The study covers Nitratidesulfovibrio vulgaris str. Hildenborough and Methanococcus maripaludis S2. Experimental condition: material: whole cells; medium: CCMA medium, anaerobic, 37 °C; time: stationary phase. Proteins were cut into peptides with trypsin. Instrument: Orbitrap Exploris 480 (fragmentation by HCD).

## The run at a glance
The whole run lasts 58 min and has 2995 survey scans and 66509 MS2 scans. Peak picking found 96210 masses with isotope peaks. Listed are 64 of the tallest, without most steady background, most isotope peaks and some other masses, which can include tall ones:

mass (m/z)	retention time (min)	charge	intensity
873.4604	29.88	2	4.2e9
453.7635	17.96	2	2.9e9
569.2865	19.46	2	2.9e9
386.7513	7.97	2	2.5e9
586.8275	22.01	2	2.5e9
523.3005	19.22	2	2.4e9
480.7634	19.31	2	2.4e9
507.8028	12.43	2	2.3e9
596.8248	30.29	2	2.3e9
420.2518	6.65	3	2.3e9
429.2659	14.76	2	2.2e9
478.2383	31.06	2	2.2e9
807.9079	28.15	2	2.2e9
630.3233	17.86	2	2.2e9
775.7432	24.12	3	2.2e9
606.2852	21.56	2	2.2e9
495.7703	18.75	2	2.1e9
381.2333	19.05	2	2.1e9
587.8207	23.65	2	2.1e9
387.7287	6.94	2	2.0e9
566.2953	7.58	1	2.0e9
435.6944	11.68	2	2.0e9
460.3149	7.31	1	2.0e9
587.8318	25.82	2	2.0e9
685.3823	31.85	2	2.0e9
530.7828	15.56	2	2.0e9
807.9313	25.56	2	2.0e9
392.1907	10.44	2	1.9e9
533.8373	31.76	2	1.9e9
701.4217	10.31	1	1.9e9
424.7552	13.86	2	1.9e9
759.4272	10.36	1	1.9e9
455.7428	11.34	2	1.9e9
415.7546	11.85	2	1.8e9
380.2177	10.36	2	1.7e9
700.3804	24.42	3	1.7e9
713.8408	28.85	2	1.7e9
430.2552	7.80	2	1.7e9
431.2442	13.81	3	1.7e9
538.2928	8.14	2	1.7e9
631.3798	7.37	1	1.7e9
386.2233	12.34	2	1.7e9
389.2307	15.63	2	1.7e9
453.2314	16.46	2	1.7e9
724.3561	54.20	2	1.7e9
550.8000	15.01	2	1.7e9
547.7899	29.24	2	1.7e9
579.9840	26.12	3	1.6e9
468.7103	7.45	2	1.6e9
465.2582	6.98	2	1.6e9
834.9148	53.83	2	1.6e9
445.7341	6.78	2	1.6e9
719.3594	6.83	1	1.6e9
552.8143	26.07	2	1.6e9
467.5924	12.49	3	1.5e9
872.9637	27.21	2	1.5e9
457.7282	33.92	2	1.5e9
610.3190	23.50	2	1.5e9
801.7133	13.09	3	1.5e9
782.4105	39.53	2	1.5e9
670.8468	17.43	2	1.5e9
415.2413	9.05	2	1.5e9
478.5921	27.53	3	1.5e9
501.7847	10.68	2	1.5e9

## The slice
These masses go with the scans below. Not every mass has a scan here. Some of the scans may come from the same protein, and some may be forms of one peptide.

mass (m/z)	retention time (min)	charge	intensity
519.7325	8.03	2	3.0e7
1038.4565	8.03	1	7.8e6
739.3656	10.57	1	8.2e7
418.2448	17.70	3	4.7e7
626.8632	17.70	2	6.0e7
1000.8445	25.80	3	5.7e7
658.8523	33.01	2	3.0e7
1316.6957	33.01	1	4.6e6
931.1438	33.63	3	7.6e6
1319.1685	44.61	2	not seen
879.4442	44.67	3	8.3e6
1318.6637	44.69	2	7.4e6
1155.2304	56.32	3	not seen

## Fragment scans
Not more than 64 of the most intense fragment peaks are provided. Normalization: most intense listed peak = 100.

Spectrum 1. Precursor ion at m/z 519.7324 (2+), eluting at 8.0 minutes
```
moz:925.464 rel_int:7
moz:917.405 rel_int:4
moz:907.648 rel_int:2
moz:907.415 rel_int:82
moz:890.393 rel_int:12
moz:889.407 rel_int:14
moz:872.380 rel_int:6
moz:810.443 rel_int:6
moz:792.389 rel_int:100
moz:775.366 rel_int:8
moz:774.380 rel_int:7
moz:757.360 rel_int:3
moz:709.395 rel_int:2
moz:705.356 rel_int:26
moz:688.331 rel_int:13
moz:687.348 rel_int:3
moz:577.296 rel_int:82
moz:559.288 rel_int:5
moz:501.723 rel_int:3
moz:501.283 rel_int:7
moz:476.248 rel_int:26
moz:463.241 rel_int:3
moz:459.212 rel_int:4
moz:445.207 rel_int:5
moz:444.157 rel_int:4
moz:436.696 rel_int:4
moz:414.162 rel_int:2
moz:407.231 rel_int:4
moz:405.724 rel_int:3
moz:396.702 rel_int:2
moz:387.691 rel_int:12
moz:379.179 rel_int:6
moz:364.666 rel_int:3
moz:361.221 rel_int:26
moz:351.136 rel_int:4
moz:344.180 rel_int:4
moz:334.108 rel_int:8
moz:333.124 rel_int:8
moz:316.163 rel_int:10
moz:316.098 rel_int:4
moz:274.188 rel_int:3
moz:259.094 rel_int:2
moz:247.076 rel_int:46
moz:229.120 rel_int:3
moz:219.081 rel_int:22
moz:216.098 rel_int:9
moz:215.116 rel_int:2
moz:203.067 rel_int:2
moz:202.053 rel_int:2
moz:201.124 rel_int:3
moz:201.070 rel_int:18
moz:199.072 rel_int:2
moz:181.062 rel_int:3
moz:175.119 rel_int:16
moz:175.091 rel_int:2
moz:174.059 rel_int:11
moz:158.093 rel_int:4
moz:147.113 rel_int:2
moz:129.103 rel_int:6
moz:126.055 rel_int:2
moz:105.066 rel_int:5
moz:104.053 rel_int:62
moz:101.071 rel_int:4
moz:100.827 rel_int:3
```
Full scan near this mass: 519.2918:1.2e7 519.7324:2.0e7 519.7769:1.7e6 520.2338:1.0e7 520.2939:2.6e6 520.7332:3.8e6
Match: MDSQTDSVR
Reliability: 99%
Marked peaks:
m/z 101.071: imm Q
m/z 104.053: imm M
m/z 158.093: y1-NH3+
m/z 175.119: y1+
m/z 203.067: internal DS
m/z 216.098: internal SQ
m/z 219.081: a2+
m/z 247.076: b2+
m/z 274.188: y2+
m/z 316.098: b3-H2O+
m/z 334.108: b3+
m/z 361.221: y3+
m/z 387.691: y7-H2O++
m/z 396.702: y7++
m/z 444.157: b4-H2O+
m/z 445.207: y8-H2O++
m/z 476.248: y4+
m/z 559.288: y5-H2O+
m/z 577.296: y5+
m/z 687.348: y6-H2O+
m/z 688.331: y6-NH3+
m/z 705.356: y6+
m/z 774.380: y7-H2O+
m/z 775.366: y7-NH3+
m/z 792.389: y7+
m/z 889.407: y8-H2O+
m/z 890.393: y8-NH3+
m/z 907.415: y8+

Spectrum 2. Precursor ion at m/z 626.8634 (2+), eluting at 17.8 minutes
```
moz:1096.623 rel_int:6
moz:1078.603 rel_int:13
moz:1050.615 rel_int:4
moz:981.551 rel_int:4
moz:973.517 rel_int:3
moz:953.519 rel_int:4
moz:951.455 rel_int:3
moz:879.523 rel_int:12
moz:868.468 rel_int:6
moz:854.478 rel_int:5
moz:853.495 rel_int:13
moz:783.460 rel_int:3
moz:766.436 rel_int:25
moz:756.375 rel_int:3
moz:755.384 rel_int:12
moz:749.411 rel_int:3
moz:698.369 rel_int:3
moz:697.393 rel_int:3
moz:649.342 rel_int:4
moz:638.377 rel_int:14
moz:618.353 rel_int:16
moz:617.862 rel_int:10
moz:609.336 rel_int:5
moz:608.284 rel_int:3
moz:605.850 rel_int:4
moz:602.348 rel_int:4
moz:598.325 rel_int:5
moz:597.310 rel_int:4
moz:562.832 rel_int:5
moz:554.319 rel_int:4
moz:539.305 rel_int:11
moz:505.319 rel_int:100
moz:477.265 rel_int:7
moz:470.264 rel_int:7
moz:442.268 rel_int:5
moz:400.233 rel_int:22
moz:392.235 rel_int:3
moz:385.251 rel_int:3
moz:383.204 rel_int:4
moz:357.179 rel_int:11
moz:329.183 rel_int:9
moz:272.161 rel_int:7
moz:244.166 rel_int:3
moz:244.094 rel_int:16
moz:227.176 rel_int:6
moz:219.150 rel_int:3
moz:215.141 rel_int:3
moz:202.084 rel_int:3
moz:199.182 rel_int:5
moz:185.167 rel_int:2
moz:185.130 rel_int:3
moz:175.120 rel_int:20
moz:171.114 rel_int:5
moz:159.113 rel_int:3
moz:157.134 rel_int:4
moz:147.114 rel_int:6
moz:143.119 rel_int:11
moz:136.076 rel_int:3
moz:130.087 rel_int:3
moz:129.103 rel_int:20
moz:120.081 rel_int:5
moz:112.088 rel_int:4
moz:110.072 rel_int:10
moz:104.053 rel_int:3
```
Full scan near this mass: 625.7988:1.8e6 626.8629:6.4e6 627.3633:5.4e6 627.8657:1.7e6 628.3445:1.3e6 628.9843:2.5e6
Match: AGDLLQVRPGAR
Reliability: 99%
Marked peaks:
m/z 112.088: imm R-NH3
m/z 175.120: y1+
m/z 199.182: internal LL-CO
m/z 227.176: internal LL
m/z 244.094: b3+
m/z 329.183: a4+
m/z 357.179: b4+
m/z 383.204: y4-NH3+
m/z 392.235: y7++
m/z 400.233: y4+
m/z 442.268: a5+
m/z 470.264: b5+
m/z 505.319: y9++
m/z 539.305: y5-NH3+
m/z 554.319: y10-NH3++
m/z 562.832: y10++
m/z 598.325: b6+
m/z 617.862: p-H2O++
m/z 618.353: p-NH3++
m/z 638.377: y6-NH3+
m/z 697.393: b7+
m/z 766.436: y7-NH3+
m/z 783.460: y7+
m/z 853.495: b8+
m/z 879.523: y8-NH3+
m/z 1050.615: a11+
m/z 1078.603: b11+
Probably mixed in: TGILIGTHGEVR [z=2] - b3+ 272.161, y5+ 597.310, y7+ 755.384, y8+ 868.468, y9+ 981.551

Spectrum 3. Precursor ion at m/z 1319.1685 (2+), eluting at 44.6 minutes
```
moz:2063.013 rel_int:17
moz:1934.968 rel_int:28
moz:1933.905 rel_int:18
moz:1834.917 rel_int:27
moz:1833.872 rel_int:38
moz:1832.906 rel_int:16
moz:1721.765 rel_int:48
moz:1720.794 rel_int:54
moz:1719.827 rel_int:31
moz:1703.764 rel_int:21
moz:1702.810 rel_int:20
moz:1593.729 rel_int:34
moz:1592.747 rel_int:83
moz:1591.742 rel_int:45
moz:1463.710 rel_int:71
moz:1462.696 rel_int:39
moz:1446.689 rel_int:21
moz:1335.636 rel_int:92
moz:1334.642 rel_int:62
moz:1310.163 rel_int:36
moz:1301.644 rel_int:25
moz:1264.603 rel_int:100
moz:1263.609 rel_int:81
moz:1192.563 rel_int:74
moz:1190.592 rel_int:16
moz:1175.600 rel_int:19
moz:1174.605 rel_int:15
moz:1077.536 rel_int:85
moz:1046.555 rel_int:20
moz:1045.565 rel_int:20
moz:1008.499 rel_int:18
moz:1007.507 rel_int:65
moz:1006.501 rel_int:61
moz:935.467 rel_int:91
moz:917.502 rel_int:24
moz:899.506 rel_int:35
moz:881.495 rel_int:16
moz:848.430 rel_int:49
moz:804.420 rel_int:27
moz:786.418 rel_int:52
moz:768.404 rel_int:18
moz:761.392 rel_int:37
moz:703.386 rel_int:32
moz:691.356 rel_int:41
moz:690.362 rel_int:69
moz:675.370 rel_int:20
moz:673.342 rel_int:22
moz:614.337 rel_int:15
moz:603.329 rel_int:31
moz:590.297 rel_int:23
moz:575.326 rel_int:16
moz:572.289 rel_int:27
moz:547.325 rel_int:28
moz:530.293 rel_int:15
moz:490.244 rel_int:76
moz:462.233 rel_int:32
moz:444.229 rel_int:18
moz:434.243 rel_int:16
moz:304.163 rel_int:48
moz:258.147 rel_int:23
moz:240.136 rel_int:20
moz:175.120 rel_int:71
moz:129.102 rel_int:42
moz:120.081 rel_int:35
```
Match: ISGLGFGATLQEQAADAASSASLWER at M+1
Reliability: 70%
Next best: ISGLGFGATLQ[Deamidated]EQAADAASSASLWER, probability 30%
Marked peaks (top candidate):
m/z 120.081: imm F
m/z 175.120: y1+
m/z 240.136: b3-H2O+
m/z 258.147: b3+
m/z 304.163: y2+
m/z 490.244: y3+
m/z 547.325: a6+
m/z 575.326: b6+
m/z 603.329: y4+
m/z 614.337: b7-H2O+
m/z 673.342: y5-NH3+
m/z 690.362: y5+
m/z 703.386: b8+
m/z 761.392: y6+
m/z 786.418: b9-H2O+
m/z 804.420: b9+
m/z 848.430: y7+
m/z 899.506: b10-H2O+
m/z 917.502: b10+
m/z 935.467: y8+
m/z 1006.501: y9+
m/z 1007.507: y9+ isotope
m/z 1045.565: b11+
m/z 1077.536: y10+
m/z 1174.605: b12+
m/z 1175.600: b12+ isotope
m/z 1192.563: y11+
m/z 1263.609: y12+
m/z 1264.603: y12+ isotope
m/z 1310.163: p-NH3++
m/z 1334.642: y13+
m/z 1335.636: y13+ isotope
m/z 1462.696: y14+
m/z 1463.710: y14+ isotope
m/z 1591.742: y15+
m/z 1592.747: y15+ isotope
m/z 1719.827: y16+
m/z 1832.906: y17+
m/z 1933.905: y18+

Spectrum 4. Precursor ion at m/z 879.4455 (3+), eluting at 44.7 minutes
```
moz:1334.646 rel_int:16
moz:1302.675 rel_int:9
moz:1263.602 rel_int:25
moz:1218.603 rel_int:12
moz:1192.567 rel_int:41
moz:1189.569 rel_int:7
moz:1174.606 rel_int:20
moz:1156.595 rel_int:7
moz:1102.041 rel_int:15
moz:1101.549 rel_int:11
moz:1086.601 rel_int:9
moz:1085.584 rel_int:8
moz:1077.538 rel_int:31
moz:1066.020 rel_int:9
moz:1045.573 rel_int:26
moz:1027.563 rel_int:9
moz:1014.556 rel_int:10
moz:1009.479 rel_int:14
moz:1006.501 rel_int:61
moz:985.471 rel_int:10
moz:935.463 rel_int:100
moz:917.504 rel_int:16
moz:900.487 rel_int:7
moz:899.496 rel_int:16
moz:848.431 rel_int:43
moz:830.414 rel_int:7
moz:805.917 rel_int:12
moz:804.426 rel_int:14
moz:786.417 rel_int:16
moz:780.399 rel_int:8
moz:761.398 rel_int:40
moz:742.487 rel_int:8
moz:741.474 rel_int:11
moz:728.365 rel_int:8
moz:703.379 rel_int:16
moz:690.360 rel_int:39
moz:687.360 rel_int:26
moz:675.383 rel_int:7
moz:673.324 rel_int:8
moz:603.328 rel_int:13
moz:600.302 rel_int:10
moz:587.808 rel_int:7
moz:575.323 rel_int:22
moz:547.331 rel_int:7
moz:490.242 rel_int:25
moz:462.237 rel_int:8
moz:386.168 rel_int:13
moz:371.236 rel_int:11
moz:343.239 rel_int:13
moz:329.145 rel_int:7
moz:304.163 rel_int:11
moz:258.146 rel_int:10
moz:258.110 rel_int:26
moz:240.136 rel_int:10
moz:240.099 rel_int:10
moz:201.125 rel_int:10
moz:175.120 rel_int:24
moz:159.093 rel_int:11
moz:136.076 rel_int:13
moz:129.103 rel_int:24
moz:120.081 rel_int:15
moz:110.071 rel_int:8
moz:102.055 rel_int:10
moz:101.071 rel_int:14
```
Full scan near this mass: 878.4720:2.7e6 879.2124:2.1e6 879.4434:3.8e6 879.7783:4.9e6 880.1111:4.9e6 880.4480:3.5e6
Match: ISGLGFGATLQEQAADAASSASLWER
Reliability: 99%
Marked peaks:
m/z 101.071: imm Q
m/z 102.055: imm E
m/z 120.081: imm F
m/z 159.093: imm W
m/z 175.120: y1+
m/z 201.125: b2+
m/z 240.099: internal QE-H2O
m/z 240.136: b3-H2O+
m/z 258.110: internal QE
m/z 258.146: b3+
m/z 304.163: y2+
m/z 329.145: internal EQA
m/z 386.168: internal QEQ
m/z 490.242: y3+
m/z 547.331: a6+
m/z 575.323: b6+
m/z 603.328: y4+
m/z 675.383: a8+
m/z 690.360: y5+
m/z 703.379: b8+
m/z 761.398: y6+
m/z 786.417: b9-H2O+
m/z 804.426: b9+
m/z 830.414: y7-H2O+
m/z 848.431: y7+
m/z 899.496: b10-H2O+
m/z 935.463: y8+
m/z 1006.501: y9+
m/z 1027.563: b11-H2O+
m/z 1045.573: b11+
m/z 1077.538: y10+
m/z 1156.595: b12-H2O+
m/z 1174.606: b12+
m/z 1192.567: y11+
m/z 1218.603: y24++
m/z 1263.602: y12+
m/z 1302.675: b13+
m/z 1334.646: y13+

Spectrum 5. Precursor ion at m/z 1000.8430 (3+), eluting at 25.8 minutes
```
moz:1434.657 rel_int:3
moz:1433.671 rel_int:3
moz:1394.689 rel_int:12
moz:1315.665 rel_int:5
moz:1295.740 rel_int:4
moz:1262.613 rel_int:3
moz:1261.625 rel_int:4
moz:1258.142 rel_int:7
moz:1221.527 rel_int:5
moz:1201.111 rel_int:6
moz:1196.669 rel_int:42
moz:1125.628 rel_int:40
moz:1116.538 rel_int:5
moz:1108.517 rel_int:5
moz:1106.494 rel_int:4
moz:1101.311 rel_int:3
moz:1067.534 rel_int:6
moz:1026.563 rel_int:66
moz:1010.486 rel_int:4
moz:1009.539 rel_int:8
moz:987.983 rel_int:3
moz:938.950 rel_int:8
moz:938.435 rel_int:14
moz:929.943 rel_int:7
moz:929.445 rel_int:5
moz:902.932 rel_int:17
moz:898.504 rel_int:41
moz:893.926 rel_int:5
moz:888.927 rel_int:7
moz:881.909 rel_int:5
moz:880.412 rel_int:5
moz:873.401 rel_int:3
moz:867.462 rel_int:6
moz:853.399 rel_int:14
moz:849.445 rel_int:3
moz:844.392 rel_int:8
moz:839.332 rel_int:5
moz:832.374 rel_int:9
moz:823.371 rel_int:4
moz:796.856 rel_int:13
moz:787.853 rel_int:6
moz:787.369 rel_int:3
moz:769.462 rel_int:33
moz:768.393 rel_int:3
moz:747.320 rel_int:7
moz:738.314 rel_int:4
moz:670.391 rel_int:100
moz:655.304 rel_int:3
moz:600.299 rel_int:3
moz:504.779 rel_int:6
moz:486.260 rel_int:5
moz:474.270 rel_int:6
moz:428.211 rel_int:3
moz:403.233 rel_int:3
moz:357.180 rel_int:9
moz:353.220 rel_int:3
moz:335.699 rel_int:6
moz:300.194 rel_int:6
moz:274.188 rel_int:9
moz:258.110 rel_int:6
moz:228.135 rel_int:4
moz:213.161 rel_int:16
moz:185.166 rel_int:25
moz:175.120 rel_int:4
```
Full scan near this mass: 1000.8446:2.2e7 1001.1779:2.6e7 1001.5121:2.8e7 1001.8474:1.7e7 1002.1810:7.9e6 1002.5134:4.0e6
Match: LVSADGGPAVGHEAGDGTNVAVQEVPVAEVR
Reliability: 99%
Marked peaks:
m/z 175.120: y1+
m/z 185.166: a2+
m/z 213.161: b2+
m/z 228.135: internal VQ
m/z 258.110: internal QE
m/z 274.188: y2+
m/z 300.194: b3+
m/z 335.699: y6++
m/z 353.220: b4-H2O+
m/z 357.180: internal VQE
m/z 403.233: y3+
m/z 474.270: y4+
m/z 486.260: b5+
m/z 504.779: y9-H2O++
m/z 600.299: b7+
m/z 670.391: y6+
m/z 768.393: b9+
m/z 769.462: y7+
m/z 787.369: b18-H2O++
m/z 844.392: b19-H2O++
m/z 849.445: b10-H2O+
m/z 853.399: b19++
m/z 867.462: b10+
m/z 893.926: b20-H2O++
m/z 898.504: y8+
m/z 902.932: b20++
m/z 929.445: b21-H2O++
m/z 929.943: b21-NH3++
m/z 987.983: b22++
m/z 1009.539: y9-NH3+
m/z 1026.563: y9+
m/z 1067.534: y21++
m/z 1116.538: b24++
m/z 1125.628: y10+
m/z 1196.669: y11+
m/z 1201.111: y24++
m/z 1258.142: y26++
m/z 1261.625: b14+
m/z 1295.740: y12+
m/z 1394.689: y29++
m/z 1433.671: b16+

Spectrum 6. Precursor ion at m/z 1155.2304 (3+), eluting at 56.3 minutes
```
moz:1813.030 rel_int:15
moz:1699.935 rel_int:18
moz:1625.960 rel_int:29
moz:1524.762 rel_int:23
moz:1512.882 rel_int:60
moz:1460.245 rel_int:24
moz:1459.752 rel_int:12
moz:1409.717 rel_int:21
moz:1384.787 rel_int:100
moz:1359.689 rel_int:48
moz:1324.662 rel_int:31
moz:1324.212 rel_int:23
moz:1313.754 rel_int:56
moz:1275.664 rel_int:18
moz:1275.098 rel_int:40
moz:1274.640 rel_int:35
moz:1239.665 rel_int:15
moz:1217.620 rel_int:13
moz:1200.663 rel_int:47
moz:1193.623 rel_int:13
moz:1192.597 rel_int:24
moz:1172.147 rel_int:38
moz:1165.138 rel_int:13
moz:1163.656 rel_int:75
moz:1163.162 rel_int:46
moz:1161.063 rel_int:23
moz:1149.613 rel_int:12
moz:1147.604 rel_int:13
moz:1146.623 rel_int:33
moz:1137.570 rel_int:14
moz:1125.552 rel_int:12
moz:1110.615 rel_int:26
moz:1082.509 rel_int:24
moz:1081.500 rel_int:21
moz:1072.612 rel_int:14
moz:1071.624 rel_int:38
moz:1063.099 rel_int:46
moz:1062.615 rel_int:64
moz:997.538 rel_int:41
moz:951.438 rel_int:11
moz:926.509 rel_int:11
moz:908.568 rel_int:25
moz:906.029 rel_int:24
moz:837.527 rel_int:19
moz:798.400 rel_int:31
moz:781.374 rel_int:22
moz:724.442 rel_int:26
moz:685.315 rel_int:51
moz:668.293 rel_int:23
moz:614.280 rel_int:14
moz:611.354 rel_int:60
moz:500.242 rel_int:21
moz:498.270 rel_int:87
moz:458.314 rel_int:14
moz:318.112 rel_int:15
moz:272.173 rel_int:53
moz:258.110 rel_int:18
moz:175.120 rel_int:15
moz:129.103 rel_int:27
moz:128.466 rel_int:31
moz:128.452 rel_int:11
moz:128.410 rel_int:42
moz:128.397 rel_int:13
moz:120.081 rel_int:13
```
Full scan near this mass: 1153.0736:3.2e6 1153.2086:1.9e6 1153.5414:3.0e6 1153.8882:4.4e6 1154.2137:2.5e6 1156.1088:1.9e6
Match: MEGVETVAVNLATEVMDVTWDDRTDLDAIVR
Reliability: 90%
Marked peaks:
m/z 175.120: y1+
m/z 318.112: b3+
m/z 458.314: y4+
m/z 1125.552: y19++
m/z 1161.063: y20++
m/z 1217.620: y21++
m/z 1274.640: y22++
m/z 1359.689: y24++
m/z 1459.752: y26++
m/z 1460.245: y26++ isotope

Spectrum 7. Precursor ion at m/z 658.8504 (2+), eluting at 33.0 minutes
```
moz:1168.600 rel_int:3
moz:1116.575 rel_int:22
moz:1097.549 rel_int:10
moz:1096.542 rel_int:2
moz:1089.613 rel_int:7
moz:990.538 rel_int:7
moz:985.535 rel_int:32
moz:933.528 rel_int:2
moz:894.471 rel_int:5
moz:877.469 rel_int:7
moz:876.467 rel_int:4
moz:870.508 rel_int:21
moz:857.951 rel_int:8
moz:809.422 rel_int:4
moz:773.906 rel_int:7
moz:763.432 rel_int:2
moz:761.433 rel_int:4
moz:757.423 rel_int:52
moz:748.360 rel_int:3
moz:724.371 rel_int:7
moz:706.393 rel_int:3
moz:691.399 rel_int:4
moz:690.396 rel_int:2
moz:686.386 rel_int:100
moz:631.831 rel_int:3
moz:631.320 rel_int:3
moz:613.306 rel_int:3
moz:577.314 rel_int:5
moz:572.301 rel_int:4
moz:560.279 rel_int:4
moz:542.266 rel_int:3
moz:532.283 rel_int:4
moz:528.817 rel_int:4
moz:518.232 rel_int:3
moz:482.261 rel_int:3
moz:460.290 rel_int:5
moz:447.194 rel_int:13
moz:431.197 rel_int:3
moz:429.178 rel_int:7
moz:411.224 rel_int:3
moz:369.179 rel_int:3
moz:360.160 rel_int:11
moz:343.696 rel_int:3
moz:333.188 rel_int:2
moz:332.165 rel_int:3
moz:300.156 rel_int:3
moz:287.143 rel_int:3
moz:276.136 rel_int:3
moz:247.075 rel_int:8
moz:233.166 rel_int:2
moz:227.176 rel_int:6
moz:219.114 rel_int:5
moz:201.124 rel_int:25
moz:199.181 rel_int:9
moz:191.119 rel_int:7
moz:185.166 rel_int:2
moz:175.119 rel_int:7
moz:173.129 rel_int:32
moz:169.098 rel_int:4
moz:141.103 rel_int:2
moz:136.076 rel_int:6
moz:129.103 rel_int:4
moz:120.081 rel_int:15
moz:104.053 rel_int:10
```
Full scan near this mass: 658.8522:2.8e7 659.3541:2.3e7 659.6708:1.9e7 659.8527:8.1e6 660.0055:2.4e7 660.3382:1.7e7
Match: SLMDLAPETALR
Reliability: 99%
Marked peaks:
m/z 104.053: imm M
m/z 141.103: internal AP-CO
m/z 169.098: internal AP
m/z 173.129: a2+
m/z 175.119: y1+
m/z 201.124: b2+
m/z 247.075: internal MD
m/z 300.156: internal DLA
m/z 332.165: b3+
m/z 343.696: y6++
m/z 360.160: internal LMD
m/z 411.224: internal LAPE
m/z 429.178: b4-H2O+
m/z 431.197: internal MDLA
m/z 447.194: b4+
m/z 460.290: y4+
m/z 532.283: a5+
m/z 542.266: b5-H2O+
m/z 560.279: b5+
m/z 572.301: y5-NH3+
m/z 613.306: b6-H2O+
m/z 631.320: b6+
m/z 686.386: y6+
m/z 757.423: y7+
m/z 870.508: y8+
m/z 985.535: y9+
m/z 1116.575: y10+

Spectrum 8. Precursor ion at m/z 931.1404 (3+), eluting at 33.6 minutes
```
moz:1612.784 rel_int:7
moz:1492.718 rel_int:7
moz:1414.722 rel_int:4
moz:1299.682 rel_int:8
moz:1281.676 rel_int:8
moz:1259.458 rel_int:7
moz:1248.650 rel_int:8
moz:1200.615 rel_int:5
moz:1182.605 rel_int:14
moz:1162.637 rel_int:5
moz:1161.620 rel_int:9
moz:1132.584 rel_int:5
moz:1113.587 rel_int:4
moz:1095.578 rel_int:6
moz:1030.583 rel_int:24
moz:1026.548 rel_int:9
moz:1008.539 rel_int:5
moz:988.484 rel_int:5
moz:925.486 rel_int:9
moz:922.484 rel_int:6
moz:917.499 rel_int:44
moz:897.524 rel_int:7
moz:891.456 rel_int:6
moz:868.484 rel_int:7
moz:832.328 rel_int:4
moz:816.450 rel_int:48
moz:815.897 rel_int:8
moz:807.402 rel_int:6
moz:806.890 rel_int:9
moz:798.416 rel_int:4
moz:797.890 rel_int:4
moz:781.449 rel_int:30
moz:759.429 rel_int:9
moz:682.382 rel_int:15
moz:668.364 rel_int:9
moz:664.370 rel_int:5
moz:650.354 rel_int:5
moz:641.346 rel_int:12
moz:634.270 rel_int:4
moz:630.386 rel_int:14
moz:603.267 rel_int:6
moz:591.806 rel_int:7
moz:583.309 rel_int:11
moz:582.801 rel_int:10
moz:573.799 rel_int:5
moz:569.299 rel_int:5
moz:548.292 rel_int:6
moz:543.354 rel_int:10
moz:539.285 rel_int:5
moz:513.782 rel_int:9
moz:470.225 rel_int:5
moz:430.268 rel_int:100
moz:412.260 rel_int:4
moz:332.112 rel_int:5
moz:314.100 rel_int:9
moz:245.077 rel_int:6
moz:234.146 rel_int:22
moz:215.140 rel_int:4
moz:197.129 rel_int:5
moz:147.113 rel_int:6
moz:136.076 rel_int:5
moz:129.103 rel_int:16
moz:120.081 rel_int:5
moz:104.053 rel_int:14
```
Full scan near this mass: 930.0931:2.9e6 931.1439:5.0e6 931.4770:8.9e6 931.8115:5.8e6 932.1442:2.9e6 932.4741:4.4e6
Match: IPVDGTVVSGTSSVDESMLTGESLPVSK
Reliability: 95%
Marked peaks:
m/z 104.053: imm M
m/z 129.103: y1-H2O+
m/z 147.113: y1+
m/z 197.129: internal PV
m/z 215.140: internal LT
m/z 234.146: y2+
m/z 245.077: internal DE
m/z 314.100: internal DES-H2O
m/z 332.112: internal DES
m/z 412.260: y4-H2O+
m/z 430.268: y4+
m/z 470.225: internal PVDGT
m/z 543.354: y5+
m/z 569.299: internal PVDGTV
m/z 583.309: b6+
m/z 630.386: y6+
m/z 664.370: b7-H2O+
m/z 682.382: b7+
m/z 759.429: y7+
m/z 781.449: b8+
m/z 816.450: y8+
m/z 868.484: b9+
m/z 917.499: y9+
m/z 1008.539: b11-H2O+
m/z 1026.548: b11+
m/z 1030.583: y10+
m/z 1095.578: b12-H2O+
m/z 1113.587: b12+
m/z 1161.620: y11+
m/z 1182.605: b13-H2O+
m/z 1200.615: b13+
m/z 1248.650: y12+
m/z 1281.676: b14-H2O+
m/z 1299.682: b14+
m/z 1414.722: b15+
m/z 1492.718: y14+
m/z 1612.784: b17-H2O+

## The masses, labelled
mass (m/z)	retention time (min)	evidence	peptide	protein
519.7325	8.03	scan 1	MDSQTDSVR	Copper-translocating P-type ATPase (Q729M6)
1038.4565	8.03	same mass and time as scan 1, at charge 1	MDSQTDSVR	Copper-translocating P-type ATPase (Q729M6)
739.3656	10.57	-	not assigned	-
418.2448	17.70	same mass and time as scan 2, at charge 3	AGDLLQVRPGAR	Copper-translocating P-type ATPase (Q729M6)
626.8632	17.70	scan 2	AGDLLQVRPGAR	Copper-translocating P-type ATPase (Q729M6)
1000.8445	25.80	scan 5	LVSADGGPAVGHEAGDGTNVAVQEVPVAEVR	Copper-translocating P-type ATPase (Q729M6)
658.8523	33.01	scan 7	SLMDLAPETALR	Copper-translocating P-type ATPase (Q729M6)
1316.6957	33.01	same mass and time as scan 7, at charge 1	SLMDLAPETALR	Copper-translocating P-type ATPase (Q729M6)
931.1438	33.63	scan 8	IPVDGTVVSGTSSVDESMLTGESLPVSK	Copper-translocating P-type ATPase (Q729M6)
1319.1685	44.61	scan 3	ISGLGFGATLQEQAADAASSASLWER at M+1 (uncertain)	Copper-translocating P-type ATPase (Q729M6)
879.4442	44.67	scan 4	ISGLGFGATLQEQAADAASSASLWER	Copper-translocating P-type ATPase (Q729M6)
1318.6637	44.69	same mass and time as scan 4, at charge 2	ISGLGFGATLQEQAADAASSASLWER	Copper-translocating P-type ATPase (Q729M6)
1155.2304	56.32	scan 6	MEGVETVAVNLATEVMDVTWDDRTDLDAIVR	Copper-translocating P-type ATPase (Q729M6)

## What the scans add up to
- Scans 1, 2, 3, 4, 5, 6, 7 and 8: 7 peptides of Copper-translocating P-type ATPase (DVU_2324, Q729M6, Nitratidesulfovibrio vulgaris). These scans cover residues 1-9, 35-65, 147-172 and 324-406 of its 905 residues.